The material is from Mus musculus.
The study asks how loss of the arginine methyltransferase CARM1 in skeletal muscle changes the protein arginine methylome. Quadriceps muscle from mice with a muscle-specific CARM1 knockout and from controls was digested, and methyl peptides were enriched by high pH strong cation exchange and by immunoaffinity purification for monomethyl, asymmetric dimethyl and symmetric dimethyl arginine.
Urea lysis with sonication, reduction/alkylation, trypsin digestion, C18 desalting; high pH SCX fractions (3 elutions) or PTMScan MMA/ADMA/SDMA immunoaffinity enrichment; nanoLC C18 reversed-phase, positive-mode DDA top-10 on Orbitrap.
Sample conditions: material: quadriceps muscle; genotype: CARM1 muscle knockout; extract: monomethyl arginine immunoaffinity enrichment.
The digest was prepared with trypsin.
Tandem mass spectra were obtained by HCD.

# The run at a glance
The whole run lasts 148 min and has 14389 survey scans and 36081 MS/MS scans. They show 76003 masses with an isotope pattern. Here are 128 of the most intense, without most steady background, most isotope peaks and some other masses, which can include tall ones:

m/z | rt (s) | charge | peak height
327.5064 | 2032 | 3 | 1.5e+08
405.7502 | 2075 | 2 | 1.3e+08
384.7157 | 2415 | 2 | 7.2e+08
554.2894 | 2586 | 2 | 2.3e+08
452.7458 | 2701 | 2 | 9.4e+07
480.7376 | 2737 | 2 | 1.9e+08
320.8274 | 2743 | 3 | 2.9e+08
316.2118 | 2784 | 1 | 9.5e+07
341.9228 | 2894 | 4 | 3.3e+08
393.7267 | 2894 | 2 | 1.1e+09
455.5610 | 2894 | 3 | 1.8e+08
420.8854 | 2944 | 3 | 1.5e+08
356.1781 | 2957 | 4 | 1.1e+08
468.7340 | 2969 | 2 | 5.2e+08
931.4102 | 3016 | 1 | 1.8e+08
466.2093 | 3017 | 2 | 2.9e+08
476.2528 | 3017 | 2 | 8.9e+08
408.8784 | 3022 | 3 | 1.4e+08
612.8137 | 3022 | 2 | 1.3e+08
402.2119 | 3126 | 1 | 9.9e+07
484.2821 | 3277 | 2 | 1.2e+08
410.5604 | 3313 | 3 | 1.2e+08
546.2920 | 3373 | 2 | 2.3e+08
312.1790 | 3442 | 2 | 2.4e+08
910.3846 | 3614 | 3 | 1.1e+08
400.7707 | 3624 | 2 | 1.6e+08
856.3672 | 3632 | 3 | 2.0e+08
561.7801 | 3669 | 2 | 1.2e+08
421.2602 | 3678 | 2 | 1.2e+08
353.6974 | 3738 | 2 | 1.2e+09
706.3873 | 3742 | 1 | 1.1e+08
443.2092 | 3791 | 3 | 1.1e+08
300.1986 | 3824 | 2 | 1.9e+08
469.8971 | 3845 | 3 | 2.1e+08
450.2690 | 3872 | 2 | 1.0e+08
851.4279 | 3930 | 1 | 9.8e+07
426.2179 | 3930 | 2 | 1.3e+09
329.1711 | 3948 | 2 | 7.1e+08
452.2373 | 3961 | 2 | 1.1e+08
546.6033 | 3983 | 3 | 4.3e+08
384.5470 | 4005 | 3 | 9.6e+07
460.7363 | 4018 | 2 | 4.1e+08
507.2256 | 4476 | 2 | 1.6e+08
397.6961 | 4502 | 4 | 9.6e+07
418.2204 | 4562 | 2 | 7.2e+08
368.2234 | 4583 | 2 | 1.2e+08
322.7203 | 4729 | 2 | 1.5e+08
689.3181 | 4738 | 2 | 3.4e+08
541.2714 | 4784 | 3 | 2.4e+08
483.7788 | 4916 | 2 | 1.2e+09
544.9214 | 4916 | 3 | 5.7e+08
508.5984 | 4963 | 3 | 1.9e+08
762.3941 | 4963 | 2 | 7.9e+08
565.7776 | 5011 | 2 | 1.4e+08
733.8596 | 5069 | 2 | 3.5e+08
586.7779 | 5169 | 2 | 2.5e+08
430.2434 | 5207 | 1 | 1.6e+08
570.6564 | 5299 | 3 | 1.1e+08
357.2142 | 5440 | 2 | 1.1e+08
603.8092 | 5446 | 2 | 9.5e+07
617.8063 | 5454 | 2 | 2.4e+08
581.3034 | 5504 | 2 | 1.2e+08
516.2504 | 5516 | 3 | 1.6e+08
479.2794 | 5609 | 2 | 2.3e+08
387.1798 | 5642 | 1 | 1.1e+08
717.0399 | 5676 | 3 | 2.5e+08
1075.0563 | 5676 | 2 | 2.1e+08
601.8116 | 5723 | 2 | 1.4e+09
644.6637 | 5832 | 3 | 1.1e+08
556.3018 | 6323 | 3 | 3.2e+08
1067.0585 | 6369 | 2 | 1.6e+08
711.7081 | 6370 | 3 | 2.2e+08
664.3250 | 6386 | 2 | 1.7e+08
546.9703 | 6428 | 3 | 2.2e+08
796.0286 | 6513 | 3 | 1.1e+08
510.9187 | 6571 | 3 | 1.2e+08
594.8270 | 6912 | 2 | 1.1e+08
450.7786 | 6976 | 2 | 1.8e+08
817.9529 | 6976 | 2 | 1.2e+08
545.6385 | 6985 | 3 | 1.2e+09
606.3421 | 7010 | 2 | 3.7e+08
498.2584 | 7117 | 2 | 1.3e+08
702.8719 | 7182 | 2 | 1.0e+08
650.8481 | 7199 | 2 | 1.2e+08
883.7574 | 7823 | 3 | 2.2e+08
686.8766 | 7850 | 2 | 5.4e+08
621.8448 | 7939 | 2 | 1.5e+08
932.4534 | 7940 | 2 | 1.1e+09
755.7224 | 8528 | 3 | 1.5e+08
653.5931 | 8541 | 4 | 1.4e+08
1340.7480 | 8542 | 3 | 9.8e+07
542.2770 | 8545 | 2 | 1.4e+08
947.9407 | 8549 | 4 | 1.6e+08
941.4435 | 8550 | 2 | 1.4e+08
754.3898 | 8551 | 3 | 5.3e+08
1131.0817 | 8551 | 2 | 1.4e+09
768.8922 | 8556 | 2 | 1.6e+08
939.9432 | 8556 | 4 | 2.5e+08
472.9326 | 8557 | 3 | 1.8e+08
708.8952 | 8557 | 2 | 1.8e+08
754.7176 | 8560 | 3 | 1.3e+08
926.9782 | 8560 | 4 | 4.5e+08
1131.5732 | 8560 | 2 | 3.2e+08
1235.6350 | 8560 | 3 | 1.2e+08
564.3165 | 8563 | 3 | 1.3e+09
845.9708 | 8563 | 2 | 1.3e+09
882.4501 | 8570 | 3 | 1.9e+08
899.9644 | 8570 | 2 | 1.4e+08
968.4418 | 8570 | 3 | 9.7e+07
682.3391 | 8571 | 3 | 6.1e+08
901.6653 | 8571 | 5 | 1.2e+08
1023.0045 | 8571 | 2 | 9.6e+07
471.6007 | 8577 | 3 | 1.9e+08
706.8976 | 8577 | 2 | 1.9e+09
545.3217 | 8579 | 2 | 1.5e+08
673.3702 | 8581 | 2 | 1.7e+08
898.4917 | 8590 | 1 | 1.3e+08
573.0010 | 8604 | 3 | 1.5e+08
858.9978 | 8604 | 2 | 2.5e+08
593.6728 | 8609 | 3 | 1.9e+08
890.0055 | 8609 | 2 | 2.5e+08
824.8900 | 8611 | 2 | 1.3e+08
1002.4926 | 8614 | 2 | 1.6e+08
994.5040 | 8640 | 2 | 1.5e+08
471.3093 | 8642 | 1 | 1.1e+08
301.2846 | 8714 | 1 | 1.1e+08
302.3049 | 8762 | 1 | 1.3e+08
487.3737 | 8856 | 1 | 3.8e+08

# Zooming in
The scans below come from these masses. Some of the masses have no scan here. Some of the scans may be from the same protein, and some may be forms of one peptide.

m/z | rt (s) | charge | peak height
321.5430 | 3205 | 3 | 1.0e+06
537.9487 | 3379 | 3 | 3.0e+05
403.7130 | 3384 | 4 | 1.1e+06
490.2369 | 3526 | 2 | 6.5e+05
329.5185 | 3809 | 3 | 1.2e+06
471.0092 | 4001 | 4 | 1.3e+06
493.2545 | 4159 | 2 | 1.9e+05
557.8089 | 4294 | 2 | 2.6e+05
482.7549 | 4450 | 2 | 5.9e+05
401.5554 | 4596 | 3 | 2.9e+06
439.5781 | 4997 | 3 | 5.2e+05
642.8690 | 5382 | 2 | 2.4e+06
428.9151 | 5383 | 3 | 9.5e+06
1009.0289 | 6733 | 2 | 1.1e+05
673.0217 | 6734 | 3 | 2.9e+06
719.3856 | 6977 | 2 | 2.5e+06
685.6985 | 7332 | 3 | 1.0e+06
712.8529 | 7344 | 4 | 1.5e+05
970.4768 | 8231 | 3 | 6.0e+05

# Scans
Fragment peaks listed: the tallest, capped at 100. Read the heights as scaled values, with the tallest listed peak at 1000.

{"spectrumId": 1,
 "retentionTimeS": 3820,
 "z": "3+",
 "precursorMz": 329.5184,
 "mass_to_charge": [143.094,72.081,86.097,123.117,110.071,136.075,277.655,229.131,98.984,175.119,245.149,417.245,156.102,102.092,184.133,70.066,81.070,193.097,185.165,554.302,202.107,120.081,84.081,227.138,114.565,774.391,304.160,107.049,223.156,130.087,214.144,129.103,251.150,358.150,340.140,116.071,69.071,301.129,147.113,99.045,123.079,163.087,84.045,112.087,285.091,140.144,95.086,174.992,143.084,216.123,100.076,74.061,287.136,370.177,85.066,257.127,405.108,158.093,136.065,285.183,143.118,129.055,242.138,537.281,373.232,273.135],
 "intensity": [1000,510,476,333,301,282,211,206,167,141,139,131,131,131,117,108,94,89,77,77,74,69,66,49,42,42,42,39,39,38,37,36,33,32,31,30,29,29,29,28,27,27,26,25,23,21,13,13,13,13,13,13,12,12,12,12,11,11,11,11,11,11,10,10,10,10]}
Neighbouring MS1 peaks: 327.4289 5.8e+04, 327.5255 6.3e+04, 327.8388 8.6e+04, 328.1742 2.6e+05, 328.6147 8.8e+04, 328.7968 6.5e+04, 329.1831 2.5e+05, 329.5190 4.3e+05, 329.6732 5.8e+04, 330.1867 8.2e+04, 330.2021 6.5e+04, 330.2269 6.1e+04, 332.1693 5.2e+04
Plausible peptides:
* VIGYHLER - secure
Source protein: Titin (Ttn, A2ASS6)
Identified fragments:
175.12 y1
304.16 y2
417.25 y3
554.30 y4
277.66 y4++
774.39 y6
158.09 y1-NH3
287.14 y2-NH3
537.28 y4-NH3
185.17 a2
358.15 internal-GYH
72.08 immonium V
84.05 immonium E-H2O
86.10 immonium L/I
110.07 immonium H
112.09 immonium R-NH3
136.08 immonium Y

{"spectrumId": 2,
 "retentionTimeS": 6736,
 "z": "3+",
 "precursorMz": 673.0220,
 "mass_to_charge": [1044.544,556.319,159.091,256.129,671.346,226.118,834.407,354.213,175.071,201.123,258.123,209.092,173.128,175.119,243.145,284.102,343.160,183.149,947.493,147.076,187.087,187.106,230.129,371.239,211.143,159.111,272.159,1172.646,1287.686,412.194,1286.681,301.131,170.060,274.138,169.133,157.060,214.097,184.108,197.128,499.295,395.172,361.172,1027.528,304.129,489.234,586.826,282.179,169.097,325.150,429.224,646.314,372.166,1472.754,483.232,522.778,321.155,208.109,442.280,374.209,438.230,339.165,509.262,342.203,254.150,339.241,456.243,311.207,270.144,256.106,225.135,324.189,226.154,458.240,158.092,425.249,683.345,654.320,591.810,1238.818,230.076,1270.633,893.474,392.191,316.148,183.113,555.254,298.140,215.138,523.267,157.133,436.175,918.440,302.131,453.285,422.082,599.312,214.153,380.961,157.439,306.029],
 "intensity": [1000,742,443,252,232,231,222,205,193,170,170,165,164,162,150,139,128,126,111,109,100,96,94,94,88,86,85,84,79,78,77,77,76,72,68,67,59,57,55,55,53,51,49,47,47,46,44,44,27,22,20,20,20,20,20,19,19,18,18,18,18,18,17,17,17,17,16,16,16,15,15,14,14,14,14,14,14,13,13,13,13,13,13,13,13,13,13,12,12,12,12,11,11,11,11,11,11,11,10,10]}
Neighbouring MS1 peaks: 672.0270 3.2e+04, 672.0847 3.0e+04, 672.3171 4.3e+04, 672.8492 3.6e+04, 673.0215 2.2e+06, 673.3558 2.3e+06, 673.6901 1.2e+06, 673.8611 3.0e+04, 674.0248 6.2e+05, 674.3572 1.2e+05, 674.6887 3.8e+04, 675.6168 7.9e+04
Plausible peptides:
* SSVSLAWNKPIYDGGAPVR - secure
Source protein: Titin (Ttn, A2ASS6)
Identified fragments:
175.12 y1
371.24 y3
442.28 y4
499.30 y5
556.32 y6
671.35 y7
834.41 y8
947.49 y9
1044.54 y10
522.78 y10++
1172.65 y11
586.83 y11++
1286.68 y12
1472.75 y13
175.07 b2
274.14 b3
361.17 b4
158.09 y1-NH3
354.21 y3-NH3
425.25 y4-NH3
654.32 y7-NH3
1027.53 y10-NH3
157.06 b2-H2O
256.13 b3-H2O
343.16 b4-H2O
456.24 b5-H2O
147.08 a2
159.11 internal-SV-CO
169.10 internal-AP
169.13 internal-PV-CO
173.13 internal-SL-CO
183.11 internal-SL-H2O
183.15 internal-PI-CO
187.11 internal-SV
197.13 internal-PV
201.12 internal-SL
211.14 internal-PI
226.12 internal-GAP
226.15 internal-KP
230.08 internal-DGG
230.13 internal-AW-CO
243.15 internal-NK
254.15 internal-SLA-H2O
258.12 internal-AW
272.16 internal-SLA
301.13 internal-WN
339.24 internal-KPI
372.17 internal-AWN
374.21 internal-PIY
429.22 internal-WNK
458.24 internal-SLAW
489.23 internal-PIYD
159.09 immonium W
1287.69 y12 13C

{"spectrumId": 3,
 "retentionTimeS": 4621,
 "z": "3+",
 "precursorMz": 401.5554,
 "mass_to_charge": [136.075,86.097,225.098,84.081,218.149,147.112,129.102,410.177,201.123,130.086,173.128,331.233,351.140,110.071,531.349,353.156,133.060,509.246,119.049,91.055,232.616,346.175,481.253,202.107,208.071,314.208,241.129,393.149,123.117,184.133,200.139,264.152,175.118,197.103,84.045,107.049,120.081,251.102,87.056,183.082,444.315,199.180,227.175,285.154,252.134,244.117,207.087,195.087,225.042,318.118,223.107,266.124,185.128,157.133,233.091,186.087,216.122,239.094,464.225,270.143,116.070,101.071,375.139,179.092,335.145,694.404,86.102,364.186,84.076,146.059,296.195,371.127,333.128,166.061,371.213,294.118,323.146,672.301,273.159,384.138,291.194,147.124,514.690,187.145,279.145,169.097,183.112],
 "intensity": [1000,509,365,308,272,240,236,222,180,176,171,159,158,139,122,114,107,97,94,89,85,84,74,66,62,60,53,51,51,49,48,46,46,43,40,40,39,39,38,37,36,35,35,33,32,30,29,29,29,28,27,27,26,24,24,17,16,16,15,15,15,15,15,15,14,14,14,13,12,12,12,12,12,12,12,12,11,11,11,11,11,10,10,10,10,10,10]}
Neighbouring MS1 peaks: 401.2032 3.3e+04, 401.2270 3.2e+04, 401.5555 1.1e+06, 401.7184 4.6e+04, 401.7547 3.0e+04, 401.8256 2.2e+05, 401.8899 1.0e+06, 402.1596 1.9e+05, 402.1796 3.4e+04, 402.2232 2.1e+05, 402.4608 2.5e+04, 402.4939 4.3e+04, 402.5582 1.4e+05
Plausible peptides:
* SHQGVYSLLAK - secure
Source protein: Titin (Ttn, A2ASS6)
Identified fragments:
147.11 y1
218.15 y2
331.23 y3
444.32 y4
531.35 y5
225.10 b2
353.16 b3
410.18 b4
509.25 b5
129.10 y1-H2O
130.09 y1-NH3
200.14 y2-H2O
201.12 y2-NH3
314.21 y3-NH3
207.09 b2-H2O
335.15 b3-H2O
393.15 b4-NH3
197.10 a2
481.25 a5
157.13 internal-LA-CO
185.13 internal-LA
186.09 internal-QG
199.18 internal-LL-CO
223.11 internal-YS-CO
227.18 internal-LL
233.09 internal-YS-H2O
251.10 internal-YS
266.12 internal-HQ
285.15 internal-QGV
323.15 internal-HQG
346.18 internal-YSL-H2O
364.19 internal-YSL
84.05 immonium Q-NH3
84.08 immonium K-NH3
86.10 immonium L/I
101.07 immonium Q
110.07 immonium H
136.08 immonium Y

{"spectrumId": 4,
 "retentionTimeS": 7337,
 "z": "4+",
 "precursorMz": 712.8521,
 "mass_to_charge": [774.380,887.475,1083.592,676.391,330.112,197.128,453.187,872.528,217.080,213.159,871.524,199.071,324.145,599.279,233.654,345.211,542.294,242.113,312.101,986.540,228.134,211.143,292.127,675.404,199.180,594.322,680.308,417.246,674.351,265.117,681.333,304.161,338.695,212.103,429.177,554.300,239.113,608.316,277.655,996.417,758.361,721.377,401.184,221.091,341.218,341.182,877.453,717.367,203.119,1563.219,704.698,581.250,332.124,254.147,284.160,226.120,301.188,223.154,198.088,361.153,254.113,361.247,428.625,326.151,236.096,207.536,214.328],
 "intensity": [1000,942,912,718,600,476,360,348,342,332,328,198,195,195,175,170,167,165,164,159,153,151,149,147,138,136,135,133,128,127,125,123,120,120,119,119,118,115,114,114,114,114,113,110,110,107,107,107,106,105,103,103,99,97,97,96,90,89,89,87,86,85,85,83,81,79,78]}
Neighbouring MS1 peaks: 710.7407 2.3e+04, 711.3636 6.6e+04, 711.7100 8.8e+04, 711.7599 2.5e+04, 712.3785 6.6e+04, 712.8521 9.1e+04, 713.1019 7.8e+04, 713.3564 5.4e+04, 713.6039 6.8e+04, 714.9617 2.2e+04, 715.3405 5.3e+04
Against scan 1, this peptide measures about 1861.85 Da heavier. Shared peaks include scan 1's y2, y3, y4, y4++ and y6.
Plausible peptides:
* ESMVVQWHEPINNGGSPVIGYHLER - probable
Source protein: Titin (Ttn, A2ASS6)
Identified fragments:
304.16 y2
417.25 y3
554.30 y4
277.66 y4++
717.37 y5
774.38 y6
887.48 y7
986.54 y8
1083.59 y9
542.29 y9++
217.08 b2
199.07 b2-H2O
330.11 b3-H2O
429.18 b4-H2O
242.11 internal-GSP
284.16 internal-SPV
341.18 internal-GSPV
453.19 internal-WHE

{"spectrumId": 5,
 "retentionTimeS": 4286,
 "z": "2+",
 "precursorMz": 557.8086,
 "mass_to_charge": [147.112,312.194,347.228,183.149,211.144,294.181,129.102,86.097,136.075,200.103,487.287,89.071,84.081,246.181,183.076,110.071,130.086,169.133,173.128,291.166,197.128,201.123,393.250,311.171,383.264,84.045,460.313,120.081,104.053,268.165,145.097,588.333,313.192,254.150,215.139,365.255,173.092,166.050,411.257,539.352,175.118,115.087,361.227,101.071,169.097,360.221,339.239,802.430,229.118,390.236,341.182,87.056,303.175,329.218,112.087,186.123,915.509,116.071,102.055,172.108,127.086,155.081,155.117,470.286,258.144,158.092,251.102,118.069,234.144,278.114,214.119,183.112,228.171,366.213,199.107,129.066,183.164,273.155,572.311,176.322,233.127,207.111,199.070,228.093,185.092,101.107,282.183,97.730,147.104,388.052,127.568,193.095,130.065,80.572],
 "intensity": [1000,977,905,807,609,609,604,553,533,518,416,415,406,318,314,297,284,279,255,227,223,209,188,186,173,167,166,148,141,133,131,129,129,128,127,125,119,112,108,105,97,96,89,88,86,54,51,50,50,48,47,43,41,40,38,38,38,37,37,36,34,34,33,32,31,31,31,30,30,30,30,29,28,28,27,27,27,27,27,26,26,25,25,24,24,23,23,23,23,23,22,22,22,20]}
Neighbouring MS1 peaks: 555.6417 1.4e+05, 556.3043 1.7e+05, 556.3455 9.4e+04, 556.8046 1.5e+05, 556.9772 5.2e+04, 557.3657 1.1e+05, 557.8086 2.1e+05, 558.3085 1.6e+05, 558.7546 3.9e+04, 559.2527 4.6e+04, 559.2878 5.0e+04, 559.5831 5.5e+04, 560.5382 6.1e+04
Plausible peptides:
* AQIDVTPVGSK - secure
Source protein: Titin (Ttn, A2ASS6)
Identified fragments:
147.11 y1
234.14 y2
291.17 y3
390.24 y4
487.29 y5
588.33 y6
802.43 y8
915.51 y9
200.10 b2
129.10 y1-H2O
130.09 y1-NH3
273.16 y3-H2O
183.08 b2-NH3
172.11 a2
254.15 internal-PVG
341.18 internal-PVGS
84.05 immonium Q-NH3
84.08 immonium K-NH3
86.10 immonium L/I
101.07 immonium Q
101.11 immonium K

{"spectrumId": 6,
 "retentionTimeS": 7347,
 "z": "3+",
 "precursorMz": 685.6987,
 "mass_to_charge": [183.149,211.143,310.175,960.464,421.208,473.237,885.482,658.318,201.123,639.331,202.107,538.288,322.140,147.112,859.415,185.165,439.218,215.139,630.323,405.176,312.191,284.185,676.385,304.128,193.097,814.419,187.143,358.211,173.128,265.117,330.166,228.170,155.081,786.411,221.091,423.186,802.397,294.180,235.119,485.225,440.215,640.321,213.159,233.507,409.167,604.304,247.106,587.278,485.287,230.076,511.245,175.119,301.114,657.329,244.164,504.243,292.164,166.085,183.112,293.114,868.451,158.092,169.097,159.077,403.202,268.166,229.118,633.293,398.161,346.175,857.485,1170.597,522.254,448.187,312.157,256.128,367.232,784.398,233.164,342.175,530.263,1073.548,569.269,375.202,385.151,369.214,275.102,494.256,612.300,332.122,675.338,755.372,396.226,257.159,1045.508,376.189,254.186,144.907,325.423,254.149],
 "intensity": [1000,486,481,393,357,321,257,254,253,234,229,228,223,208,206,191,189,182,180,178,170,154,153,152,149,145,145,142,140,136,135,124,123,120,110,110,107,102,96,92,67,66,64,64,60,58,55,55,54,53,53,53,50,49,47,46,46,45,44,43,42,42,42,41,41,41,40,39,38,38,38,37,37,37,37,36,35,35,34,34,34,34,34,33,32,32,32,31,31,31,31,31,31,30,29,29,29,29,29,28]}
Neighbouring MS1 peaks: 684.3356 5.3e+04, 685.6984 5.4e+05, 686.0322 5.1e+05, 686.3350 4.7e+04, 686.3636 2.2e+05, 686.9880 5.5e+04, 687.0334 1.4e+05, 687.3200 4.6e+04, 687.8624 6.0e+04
Plausible peptides:
* VKPLFDGGAPITGYTVEYK - secure
Source protein: Titin (Ttn, A2ASS6)
Identified fragments:
147.11 y1
310.18 y2
439.22 y3
538.29 y4
639.33 y5
802.40 y6
859.42 y7
960.46 y8
1073.55 y9
1170.60 y10
228.17 b2
885.48 b9
292.16 y2-H2O
421.21 y3-H2O
211.14 b2-NH3
284.19 b5-H2O++
868.45 b9-NH3
857.49 a9
230.08 internal-DGG
294.18 internal-PIT-H2O
301.11 internal-DGGA
304.13 internal-TGY-H2O
312.19 internal-PIT
322.14 internal-TGY
330.17 internal-TVE
358.21 internal-PLF
369.21 internal-PITG
423.19 internal-TGYT
473.24 internal-PLFD
530.26 internal-PLFDG
587.28 internal-PLFDGG

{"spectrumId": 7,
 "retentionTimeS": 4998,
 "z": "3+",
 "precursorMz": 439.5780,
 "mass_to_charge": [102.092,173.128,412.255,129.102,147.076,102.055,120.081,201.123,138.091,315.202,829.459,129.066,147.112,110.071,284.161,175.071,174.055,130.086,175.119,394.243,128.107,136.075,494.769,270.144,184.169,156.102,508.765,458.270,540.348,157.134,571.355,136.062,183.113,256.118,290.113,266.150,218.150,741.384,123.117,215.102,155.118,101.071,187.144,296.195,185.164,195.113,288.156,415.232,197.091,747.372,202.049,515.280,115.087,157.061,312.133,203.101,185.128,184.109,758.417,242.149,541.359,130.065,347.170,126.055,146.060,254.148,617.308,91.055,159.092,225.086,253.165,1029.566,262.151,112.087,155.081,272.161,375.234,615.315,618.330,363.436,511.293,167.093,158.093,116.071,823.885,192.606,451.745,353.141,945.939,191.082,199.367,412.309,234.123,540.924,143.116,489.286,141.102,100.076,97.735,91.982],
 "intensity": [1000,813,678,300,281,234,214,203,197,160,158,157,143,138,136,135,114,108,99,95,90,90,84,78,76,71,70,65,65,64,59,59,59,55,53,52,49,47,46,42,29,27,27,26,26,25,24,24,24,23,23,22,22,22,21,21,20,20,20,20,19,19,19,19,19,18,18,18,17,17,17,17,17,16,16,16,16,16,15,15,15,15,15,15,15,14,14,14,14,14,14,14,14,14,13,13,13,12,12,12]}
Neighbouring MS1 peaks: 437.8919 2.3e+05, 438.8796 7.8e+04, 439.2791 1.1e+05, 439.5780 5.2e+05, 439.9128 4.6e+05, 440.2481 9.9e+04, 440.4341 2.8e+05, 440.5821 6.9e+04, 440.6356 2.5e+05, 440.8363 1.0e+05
Plausible peptides:
* SSISLAW[+31.9898]KPPAK - probable
Source protein: Titin (Ttn, A2ASS6)
Identified fragments:
147.11 y1
218.15 y2
315.20 y3
412.26 y4
540.35 y5
758.42 y6
829.46 y7
415.23 y7++
1029.57 y9
175.07 b2
288.16 b3
129.10 y1-H2O
130.09 y1-NH3
201.12 y2-NH3
394.24 y4-H2O
741.38 y6-NH3
157.06 b2-H2O
270.14 b3-H2O
147.08 a2
254.15 internal-SLA-H2O
266.15 internal-PPA
272.16 internal-SLA
159.09 immonium W

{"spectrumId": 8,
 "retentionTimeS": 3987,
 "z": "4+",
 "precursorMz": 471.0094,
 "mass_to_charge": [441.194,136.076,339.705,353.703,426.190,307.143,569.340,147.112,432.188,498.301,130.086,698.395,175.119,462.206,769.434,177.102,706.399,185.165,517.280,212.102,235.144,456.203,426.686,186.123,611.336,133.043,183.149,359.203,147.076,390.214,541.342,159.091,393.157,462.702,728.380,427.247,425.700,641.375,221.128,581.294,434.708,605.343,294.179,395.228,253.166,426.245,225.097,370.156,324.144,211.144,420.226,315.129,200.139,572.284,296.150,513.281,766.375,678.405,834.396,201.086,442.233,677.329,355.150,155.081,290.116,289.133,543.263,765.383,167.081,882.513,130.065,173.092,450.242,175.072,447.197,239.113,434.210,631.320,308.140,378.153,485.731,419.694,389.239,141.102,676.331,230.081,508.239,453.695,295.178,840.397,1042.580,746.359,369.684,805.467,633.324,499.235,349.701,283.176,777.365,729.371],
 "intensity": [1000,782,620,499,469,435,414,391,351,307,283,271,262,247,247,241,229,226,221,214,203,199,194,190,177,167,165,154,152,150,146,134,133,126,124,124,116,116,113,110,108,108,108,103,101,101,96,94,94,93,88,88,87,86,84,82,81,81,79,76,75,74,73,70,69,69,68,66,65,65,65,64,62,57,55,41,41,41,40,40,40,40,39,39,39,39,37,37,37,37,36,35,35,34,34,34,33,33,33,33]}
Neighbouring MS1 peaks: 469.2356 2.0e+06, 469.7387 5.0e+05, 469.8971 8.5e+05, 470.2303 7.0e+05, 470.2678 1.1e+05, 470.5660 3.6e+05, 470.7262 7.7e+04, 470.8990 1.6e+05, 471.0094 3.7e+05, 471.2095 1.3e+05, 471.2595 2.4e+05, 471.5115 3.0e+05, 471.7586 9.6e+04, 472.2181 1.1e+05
Plausible peptides:
* LRVEAHVYGKPNPIC[+57.0215]K - secure
Source protein: Titin (Ttn, A2ASS6)
Identified fragments:
147.11 y1
307.14 y2
420.23 y3
517.28 y4
631.32 y5
728.38 y6
498.30 b4
569.34 b5
706.40 b6
353.70 b6++
805.47 b7
513.28 b9++
130.09 y1-NH3
289.13 y2-H2O
290.12 y2-NH3
253.17 b2-NH3
541.34 a5
678.41 a6
283.18 internal-GKP
133.04 immonium C(cam)
136.08 immonium Y

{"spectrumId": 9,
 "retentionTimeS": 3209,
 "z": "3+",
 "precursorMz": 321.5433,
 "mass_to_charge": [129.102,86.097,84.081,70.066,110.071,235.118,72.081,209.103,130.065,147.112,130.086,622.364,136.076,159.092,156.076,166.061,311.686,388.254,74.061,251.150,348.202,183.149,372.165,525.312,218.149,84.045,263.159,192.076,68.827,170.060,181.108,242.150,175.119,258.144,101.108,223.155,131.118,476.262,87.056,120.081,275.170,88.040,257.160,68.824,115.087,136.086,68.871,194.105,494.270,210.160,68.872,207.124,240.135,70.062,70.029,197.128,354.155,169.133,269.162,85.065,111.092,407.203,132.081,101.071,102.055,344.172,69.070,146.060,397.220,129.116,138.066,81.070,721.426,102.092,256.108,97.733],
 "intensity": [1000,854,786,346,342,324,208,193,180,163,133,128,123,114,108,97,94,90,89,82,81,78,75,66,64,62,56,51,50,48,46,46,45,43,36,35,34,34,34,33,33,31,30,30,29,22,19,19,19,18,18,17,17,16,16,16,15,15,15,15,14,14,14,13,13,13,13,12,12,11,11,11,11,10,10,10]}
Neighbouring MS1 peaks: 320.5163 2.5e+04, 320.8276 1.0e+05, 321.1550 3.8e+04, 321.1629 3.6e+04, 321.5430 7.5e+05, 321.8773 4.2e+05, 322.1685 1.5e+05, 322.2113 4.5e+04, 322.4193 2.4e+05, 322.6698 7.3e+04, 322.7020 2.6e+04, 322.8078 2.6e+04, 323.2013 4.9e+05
Plausible peptides:
* LKVPHLQK - secure
Source protein: Titin (Ttn, A2ASS6)
Identified fragments:
147.11 y1
74.06 y1++
275.17 y2
388.25 y3
525.31 y4
263.16 y4++
622.36 y5
311.69 y5++
721.43 y6
129.10 y1-H2O
130.09 y1-NH3
257.16 y2-H2O
258.14 y2-NH3
348.20 internal-PHL
476.26 internal-PHLQ
70.07 immonium P
72.08 immonium V
84.05 immonium Q-NH3
84.08 immonium K-NH3
86.10 immonium L/I
101.07 immonium Q
101.11 immonium K
110.07 immonium H

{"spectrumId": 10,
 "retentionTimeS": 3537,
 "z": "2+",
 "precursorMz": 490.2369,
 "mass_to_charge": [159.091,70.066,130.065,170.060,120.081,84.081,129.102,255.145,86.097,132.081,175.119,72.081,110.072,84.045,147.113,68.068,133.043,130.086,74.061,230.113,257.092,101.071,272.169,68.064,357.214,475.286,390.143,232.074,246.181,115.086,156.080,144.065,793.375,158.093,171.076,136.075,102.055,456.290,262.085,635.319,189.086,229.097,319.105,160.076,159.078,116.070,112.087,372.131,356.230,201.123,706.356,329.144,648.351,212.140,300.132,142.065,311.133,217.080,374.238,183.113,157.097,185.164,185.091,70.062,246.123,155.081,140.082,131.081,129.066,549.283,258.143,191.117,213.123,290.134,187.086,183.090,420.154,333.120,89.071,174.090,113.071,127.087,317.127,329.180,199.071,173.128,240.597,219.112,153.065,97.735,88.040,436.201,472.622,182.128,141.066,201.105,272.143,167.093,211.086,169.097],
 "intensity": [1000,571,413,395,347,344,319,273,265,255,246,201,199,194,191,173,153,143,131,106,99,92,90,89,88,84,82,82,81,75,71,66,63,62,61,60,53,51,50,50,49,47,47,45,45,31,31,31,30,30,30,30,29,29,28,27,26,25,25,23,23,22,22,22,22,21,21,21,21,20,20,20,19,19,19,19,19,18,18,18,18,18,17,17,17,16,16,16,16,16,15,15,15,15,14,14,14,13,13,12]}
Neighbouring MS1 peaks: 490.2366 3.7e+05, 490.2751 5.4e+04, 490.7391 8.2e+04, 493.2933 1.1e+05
Plausible peptides:
* WSAC[+57.0215]TQVK - secure
Source protein: Titin (Ttn, A2ASS6)
Identified fragments:
147.11 y1
246.18 y2
374.24 y3
475.29 y4
635.32 y5
706.36 y6
793.38 y7
129.10 y1-H2O
130.09 y1-NH3
356.23 y3-H2O
357.21 y3-NH3
246.12 a2
319.11 internal-SAC[+57.0215]
329.18 internal-TQV
333.12 internal-AC[+57.0215]T
372.13 internal-C[+57.0215]TQ-H2O
390.14 internal-C[+57.0215]TQ
420.15 internal-SAC[+57.0215]T
72.08 immonium V
74.06 immonium T
84.05 immonium Q-NH3
84.08 immonium K-NH3
101.07 immonium Q
133.04 immonium C(cam)
159.09 immonium W

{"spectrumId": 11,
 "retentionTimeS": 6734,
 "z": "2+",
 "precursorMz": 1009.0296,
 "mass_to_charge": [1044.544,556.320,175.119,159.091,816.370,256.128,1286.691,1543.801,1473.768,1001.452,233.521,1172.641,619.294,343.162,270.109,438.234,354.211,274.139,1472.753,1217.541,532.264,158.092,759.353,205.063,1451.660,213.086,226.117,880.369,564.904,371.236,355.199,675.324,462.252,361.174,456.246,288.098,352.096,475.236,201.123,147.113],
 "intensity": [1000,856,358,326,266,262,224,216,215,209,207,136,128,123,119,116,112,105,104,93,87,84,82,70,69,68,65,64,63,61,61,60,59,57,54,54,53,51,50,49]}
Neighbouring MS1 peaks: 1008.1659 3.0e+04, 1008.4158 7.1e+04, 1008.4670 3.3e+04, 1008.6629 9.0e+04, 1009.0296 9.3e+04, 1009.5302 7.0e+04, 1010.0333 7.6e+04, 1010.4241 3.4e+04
Same neutral mass as scan 2, at another charge and at about the same time. The peaks in common include that scan's b4, y1, y3, y6, y10, y11, y12 and y13.
Plausible peptides:
* SSVSLAWNKPIYDGGAPVR - secure
Source protein: Titin (Ttn, A2ASS6)
Identified fragments:
175.12 y1
371.24 y3
556.32 y6
1044.54 y10
1172.64 y11
1286.69 y12
1472.75 y13
1543.80 y14
274.14 b3
361.17 b4
158.09 y1-NH3
354.21 y3-NH3
256.13 b3-H2O
343.16 b4-H2O
456.25 b5-H2O
201.12 internal-SL
226.12 internal-GAP
159.09 immonium W

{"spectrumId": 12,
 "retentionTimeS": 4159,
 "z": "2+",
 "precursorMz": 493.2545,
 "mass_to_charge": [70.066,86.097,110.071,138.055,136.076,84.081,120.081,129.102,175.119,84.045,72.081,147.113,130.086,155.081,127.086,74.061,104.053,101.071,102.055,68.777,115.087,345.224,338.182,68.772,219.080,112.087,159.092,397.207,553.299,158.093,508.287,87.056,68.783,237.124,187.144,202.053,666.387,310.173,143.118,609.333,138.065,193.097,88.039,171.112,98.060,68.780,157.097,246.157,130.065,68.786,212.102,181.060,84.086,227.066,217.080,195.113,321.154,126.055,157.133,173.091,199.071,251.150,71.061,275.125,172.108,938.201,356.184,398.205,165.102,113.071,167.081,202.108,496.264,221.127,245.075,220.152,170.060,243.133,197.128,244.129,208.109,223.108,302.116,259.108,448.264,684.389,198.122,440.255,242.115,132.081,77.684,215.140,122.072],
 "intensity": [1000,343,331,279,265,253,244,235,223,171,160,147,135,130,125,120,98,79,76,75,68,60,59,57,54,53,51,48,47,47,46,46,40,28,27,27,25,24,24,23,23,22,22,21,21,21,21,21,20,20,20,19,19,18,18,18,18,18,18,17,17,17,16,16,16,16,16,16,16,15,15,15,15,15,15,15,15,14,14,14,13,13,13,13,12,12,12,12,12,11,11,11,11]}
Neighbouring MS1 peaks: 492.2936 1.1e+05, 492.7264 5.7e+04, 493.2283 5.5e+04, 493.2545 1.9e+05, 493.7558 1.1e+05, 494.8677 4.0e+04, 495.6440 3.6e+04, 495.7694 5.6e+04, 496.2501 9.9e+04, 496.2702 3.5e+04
Plausible peptides:
* AM[+15.9949]TLGVSYK - probable
Source protein: Titin (Ttn, A2ASS6)
Identified fragments:
147.11 y1
310.17 y2
397.21 y3
553.30 y5
666.39 y6
219.08 b2
129.10 y1-H2O
130.09 y1-NH3
155.08 b2-CH4SO
302.12 b3-H2O
244.13 internal-GVS
72.08 immonium V
74.06 immonium T
84.08 immonium K-NH3
86.10 immonium L/I
104.05 immonium M
136.08 immonium Y

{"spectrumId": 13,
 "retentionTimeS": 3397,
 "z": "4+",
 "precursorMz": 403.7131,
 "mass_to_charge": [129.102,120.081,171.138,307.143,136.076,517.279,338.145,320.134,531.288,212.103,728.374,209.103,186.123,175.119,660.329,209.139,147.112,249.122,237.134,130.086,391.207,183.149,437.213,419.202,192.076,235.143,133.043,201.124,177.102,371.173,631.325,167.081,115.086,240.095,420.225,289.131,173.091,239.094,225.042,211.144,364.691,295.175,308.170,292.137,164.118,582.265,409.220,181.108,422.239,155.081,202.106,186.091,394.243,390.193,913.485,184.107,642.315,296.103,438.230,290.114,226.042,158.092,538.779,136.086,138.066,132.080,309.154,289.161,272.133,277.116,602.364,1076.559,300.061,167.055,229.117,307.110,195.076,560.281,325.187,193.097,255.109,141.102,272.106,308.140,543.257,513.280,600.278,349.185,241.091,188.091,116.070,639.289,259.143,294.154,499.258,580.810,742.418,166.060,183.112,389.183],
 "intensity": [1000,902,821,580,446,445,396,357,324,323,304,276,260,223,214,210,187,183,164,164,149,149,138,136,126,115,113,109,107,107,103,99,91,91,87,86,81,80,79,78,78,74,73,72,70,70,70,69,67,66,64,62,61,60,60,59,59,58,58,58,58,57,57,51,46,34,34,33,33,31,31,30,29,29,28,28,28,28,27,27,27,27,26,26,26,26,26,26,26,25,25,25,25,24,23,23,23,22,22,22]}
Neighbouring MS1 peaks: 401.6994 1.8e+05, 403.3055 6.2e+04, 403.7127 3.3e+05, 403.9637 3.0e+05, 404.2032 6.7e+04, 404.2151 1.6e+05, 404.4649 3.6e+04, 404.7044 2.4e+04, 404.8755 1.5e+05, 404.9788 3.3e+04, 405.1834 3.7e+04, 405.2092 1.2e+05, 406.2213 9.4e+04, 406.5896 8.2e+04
Compared with scan 8, this peptide measures about 269.19 Da lighter. Shared peaks include scan 8's y1, y2, y3, y4, y5 and y6. Moved by the same mass: scan 8's b4 to 229.12 (b2 here), b6 to 437.21 (b4 here).
Plausible peptides:
* VEAHVYGKPNPIC[+57.0215]K - secure
Source protein: Titin (Ttn, A2ASS6)
Identified fragments:
147.11 y1
307.14 y2
420.23 y3
517.28 y4
259.14 y4++
631.33 y5
728.37 y6
364.69 y6++
913.49 y8
1076.56 y9
538.78 y9++
438.23 y11+++
229.12 b2
437.21 b4
129.10 y1-H2O
130.09 y1-NH3
289.13 y2-H2O
290.11 y2-NH3
202.11 y3-NH3++
419.20 b4-H2O
201.12 a2
409.22 a4
308.17 internal-AHV
309.15 internal-PNP
320.13 internal-EAH-H2O
325.19 internal-NPI
338.15 internal-EAH
349.19 internal-YGK
371.17 internal-PIC[+57.0215]
422.24 internal-PNPI
582.27 internal-PNPIC[+57.0215]
133.04 immonium C(cam)
136.08 immonium Y

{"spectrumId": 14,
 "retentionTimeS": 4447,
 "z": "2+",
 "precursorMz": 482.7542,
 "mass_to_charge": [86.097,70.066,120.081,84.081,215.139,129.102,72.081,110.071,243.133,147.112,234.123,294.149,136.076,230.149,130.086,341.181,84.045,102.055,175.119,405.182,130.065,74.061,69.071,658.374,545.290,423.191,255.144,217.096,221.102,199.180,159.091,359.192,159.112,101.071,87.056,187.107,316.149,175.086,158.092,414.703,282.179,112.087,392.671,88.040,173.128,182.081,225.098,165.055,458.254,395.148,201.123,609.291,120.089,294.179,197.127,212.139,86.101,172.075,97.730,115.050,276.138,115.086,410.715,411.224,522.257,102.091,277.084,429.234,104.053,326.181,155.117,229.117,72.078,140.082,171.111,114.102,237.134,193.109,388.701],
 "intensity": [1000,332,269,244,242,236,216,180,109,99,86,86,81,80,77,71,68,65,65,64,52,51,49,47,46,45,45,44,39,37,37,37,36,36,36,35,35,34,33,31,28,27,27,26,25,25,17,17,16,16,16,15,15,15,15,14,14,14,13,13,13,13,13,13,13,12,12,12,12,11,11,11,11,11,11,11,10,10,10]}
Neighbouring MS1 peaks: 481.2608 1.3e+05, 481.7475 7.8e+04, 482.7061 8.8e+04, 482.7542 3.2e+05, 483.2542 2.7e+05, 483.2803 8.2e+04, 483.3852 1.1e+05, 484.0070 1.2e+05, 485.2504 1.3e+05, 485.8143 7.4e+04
Plausible peptides:
* IELSVEM[+15.9949]K - secure
Source protein: Titin (Ttn, A2ASS6)
Identified fragments:
147.11 y1
294.15 y2
423.19 y3
522.26 y4
609.29 y5
243.13 b2
129.10 y1-H2O
130.09 y1-NH3
230.15 y2-CH4SO
276.14 y2-H2O
359.19 y3-CH4SO
405.18 y3-H2O
545.29 y5-CH4SO
658.37 y6-CH4SO
215.14 a2
316.15 internal-SVE
429.23 internal-ELSV
72.08 immonium V
84.05 immonium E-H2O
84.08 immonium K-NH3
86.10 immonium L/I
102.06 immonium E
104.05 immonium M

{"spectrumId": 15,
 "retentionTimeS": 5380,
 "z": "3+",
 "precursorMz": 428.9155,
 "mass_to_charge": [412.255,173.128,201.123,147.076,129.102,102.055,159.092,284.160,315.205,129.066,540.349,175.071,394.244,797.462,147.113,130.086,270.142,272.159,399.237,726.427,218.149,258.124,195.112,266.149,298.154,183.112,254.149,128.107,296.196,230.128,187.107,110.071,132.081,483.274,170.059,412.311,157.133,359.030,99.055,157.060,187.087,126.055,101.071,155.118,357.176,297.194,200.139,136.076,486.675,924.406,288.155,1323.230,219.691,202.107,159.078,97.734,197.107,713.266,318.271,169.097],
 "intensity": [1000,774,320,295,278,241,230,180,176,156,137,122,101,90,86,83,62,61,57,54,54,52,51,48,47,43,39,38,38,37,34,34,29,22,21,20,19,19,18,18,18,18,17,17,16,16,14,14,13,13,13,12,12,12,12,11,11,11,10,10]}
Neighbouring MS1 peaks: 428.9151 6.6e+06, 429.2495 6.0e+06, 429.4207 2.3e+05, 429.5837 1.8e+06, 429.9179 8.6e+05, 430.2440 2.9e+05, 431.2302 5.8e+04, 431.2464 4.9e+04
Relative to scan 7, the neutral mass is about 31.99 Da lighter. Shared peaks include scan 7's b2, b3, y1, y2, y3, y4 and y5. Moved by the same mass, divided by the ion's charge: that scan's y6 to 726.43, y7 to 797.46, y7++ to 399.24.
Plausible peptides:
* SSISLAWKPPAK - secure
Source protein: Titin (Ttn, A2ASS6)
Identified fragments:
147.11 y1
218.15 y2
315.21 y3
412.26 y4
540.35 y5
726.43 y6
797.46 y7
399.24 y7++
175.07 b2
288.16 b3
129.10 y1-H2O
130.09 y1-NH3
200.14 y2-H2O
201.12 y2-NH3
297.19 y3-H2O
394.24 y4-H2O
157.06 b2-H2O
270.14 b3-H2O
357.18 b4-H2O
147.08 a2
169.10 internal-PA
195.11 internal-PP
230.13 internal-AW-CO
254.15 internal-SLA-H2O
258.12 internal-AW
266.15 internal-PPA
272.16 internal-SLA
483.27 internal-AWKP
159.09 immonium W

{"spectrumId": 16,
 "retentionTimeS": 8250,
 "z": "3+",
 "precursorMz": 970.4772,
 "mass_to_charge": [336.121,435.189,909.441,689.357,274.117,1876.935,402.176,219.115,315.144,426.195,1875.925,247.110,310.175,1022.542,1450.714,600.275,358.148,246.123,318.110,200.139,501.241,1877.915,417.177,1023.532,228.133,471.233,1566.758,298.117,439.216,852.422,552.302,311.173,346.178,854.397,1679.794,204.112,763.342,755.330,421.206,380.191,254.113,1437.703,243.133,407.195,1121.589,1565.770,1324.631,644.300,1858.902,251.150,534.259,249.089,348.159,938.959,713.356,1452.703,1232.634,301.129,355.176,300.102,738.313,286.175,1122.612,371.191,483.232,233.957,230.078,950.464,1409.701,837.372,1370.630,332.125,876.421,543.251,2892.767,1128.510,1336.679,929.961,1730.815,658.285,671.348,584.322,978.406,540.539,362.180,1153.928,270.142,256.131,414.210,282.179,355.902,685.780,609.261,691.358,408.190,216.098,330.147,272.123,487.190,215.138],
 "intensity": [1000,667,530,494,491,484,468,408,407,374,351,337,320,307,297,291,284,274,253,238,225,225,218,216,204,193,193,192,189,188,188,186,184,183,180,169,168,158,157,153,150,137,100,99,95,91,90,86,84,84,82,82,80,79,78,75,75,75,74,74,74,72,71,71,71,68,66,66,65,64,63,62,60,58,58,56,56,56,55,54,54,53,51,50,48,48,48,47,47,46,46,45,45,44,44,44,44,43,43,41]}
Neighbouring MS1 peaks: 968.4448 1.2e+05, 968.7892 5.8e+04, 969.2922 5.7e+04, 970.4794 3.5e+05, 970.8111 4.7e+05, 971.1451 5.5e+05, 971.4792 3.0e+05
Plausible peptides:
* STM[+15.9949]VVSWQVPVNDGGSQVIGYHLEYK - secure
Source protein: Titin (Ttn, A2ASS6)
Identified fragments:
310.18 y2
439.22 y3
552.30 y4
689.36 y5
852.42 y6
909.44 y7
1022.54 y8
1121.59 y9
1336.68 y11
1450.71 y13
1565.77 y14
1679.79 y15
1875.93 y17
336.12 b3
435.19 b4
534.26 b5
421.21 y3-H2O
671.35 y5-H2O
1232.63 y10-NH3
1858.90 y17-NH3
929.96 y17-NH3++
272.12 b3-CH4SO
318.11 b3-H2O
371.19 b4-CH4SO
417.18 b4-H2O
1452.70 b14-CH4SO
407.20 a4
230.08 internal-DGG
286.18 internal-VVS
311.17 internal-PVN
330.15 internal-TM[+15.9949]V-H2O
346.18 internal-M[+15.9949]VV
348.16 internal-TM[+15.9949]V
358.15 internal-GYH
362.18 internal-HLE-H2O
380.19 internal-HLE
402.18 internal-SWQ
414.21 internal-WQV
426.20 internal-PVND
471.23 internal-IGYH
501.24 internal-VSWQ
543.25 internal-YHLE
1876.94 y17 13C

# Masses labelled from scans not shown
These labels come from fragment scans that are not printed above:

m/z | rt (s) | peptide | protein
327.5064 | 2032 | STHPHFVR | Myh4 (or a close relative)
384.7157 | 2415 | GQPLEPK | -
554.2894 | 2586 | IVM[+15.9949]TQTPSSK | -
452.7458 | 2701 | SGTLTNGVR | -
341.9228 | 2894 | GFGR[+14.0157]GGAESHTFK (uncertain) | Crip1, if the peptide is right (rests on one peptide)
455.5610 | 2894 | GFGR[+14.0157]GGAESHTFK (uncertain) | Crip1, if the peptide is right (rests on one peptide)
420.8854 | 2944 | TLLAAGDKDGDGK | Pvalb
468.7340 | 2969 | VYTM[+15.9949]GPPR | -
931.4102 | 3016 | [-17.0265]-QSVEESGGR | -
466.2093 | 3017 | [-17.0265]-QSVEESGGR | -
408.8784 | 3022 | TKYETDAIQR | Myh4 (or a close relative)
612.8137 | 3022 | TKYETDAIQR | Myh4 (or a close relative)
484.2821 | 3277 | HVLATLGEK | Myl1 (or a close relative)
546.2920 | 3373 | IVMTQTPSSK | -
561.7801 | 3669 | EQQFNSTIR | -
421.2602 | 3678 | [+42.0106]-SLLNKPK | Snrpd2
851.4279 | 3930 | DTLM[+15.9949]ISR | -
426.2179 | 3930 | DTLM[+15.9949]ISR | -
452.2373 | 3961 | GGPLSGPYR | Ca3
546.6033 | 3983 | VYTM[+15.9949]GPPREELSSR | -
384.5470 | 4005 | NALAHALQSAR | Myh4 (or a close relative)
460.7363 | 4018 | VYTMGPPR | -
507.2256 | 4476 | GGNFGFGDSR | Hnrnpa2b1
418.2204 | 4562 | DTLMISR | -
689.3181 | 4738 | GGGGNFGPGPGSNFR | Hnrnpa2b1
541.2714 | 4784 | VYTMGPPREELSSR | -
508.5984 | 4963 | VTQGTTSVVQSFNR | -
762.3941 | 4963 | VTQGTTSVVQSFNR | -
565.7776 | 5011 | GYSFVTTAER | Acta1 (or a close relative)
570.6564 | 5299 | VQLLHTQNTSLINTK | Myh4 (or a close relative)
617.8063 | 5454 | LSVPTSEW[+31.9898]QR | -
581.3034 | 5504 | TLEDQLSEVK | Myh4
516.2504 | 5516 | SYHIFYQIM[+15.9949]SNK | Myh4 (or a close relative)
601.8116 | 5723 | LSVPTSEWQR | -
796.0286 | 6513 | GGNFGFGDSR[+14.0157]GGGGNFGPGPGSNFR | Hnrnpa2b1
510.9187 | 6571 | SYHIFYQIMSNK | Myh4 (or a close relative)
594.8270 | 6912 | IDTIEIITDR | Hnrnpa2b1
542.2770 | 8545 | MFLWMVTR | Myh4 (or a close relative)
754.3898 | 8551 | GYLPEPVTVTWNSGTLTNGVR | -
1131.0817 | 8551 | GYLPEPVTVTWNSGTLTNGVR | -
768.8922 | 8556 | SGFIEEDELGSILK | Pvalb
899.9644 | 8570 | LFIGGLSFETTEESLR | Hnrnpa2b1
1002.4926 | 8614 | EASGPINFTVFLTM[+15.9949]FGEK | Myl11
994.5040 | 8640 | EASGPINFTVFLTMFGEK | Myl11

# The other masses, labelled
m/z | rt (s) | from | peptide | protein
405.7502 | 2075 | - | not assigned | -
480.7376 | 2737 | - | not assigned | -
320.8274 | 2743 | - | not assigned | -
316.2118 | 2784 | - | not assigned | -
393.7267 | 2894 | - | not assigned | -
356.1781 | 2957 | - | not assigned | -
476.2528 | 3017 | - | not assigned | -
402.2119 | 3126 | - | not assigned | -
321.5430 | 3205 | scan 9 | LKVPHLQK | Ttn
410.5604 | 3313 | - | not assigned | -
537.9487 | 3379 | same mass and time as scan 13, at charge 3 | VEAHVYGKPNPIC[+57.0215]K | Ttn
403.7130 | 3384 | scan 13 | VEAHVYGKPNPIC[+57.0215]K | Ttn
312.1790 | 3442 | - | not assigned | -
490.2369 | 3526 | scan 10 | WSAC[+57.0215]TQVK | Ttn
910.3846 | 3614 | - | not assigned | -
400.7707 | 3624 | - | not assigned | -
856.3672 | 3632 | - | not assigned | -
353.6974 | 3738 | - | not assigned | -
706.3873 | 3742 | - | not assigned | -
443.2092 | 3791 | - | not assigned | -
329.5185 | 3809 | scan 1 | VIGYHLER | Ttn
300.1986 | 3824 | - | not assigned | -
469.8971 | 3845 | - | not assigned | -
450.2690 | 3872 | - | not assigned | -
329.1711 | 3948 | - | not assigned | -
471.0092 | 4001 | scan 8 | LRVEAHVYGKPNPIC[+57.0215]K | Ttn
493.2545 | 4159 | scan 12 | AM[+15.9949]TLGVSYK | Ttn
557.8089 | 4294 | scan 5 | AQIDVTPVGSK | Ttn
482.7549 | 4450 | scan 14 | IELSVEM[+15.9949]K | Ttn
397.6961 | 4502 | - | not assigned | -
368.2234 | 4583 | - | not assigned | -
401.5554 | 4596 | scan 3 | SHQGVYSLLAK | Ttn
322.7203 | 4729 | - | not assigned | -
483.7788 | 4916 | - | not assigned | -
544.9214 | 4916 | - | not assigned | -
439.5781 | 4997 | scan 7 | SSISLAW[+31.9898]KPPAK | Ttn
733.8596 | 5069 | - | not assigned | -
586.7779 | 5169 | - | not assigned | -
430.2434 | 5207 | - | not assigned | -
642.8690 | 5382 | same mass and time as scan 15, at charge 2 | SSISLAWKPPAK | Ttn
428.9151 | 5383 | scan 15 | SSISLAWKPPAK | Ttn
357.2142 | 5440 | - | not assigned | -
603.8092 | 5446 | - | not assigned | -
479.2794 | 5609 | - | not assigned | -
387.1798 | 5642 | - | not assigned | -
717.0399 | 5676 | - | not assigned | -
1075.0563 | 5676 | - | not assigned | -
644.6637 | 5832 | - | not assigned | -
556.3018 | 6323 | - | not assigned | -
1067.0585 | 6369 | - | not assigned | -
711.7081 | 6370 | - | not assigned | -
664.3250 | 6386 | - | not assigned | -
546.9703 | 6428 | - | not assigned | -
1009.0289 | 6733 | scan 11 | SSVSLAWNKPIYDGGAPVR | Ttn
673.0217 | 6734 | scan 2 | SSVSLAWNKPIYDGGAPVR | Ttn
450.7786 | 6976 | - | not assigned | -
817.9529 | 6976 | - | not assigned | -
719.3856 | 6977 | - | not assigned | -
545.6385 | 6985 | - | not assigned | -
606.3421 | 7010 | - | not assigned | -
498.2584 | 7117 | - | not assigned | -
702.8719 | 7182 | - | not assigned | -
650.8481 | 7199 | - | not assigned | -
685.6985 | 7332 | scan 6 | VKPLFDGGAPITGYTVEYK | Ttn
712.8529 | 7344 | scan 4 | ESMVVQWHEPINNGGSPVIGYHLER | Ttn
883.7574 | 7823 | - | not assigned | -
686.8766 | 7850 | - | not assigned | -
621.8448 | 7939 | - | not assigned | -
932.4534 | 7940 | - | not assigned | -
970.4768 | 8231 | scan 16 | STM[+15.9949]VVSWQVPVNDGGSQVIGYHLEYK | Ttn
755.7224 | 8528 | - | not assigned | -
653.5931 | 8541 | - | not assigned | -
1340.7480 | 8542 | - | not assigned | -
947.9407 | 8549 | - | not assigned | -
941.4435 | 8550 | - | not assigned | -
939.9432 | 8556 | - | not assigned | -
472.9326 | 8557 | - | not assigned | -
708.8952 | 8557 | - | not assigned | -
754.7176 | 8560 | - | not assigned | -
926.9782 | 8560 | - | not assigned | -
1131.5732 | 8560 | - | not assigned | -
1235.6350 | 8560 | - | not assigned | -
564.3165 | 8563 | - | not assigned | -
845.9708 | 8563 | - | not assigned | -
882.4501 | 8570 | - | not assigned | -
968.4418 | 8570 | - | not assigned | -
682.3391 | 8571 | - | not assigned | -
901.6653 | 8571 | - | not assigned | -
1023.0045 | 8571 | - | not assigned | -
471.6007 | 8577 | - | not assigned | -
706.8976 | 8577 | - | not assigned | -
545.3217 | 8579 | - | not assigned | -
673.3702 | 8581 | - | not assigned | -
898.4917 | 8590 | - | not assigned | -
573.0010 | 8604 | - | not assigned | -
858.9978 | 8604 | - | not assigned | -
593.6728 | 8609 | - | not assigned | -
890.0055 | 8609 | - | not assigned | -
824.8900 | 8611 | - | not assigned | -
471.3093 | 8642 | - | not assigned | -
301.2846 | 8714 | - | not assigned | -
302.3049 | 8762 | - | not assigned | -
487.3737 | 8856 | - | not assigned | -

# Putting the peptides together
- Scans 1, 2, 3, 4, 5, 6, 7, 8, 9, 10, 11, 12, 13, 14, 15 and 16: 14 peptides of Titin (Ttn, A2ASS6). These scans cover residues 17508-17519, 18162-18170, 18377-18387, 19052-19062, 19452-19459, 20705-20720, 21084-21091, 24161-24168, 25226-25250, 26806-26824, 27131-27138, 27390-27415 and 27894-27912 of its 35213 residues.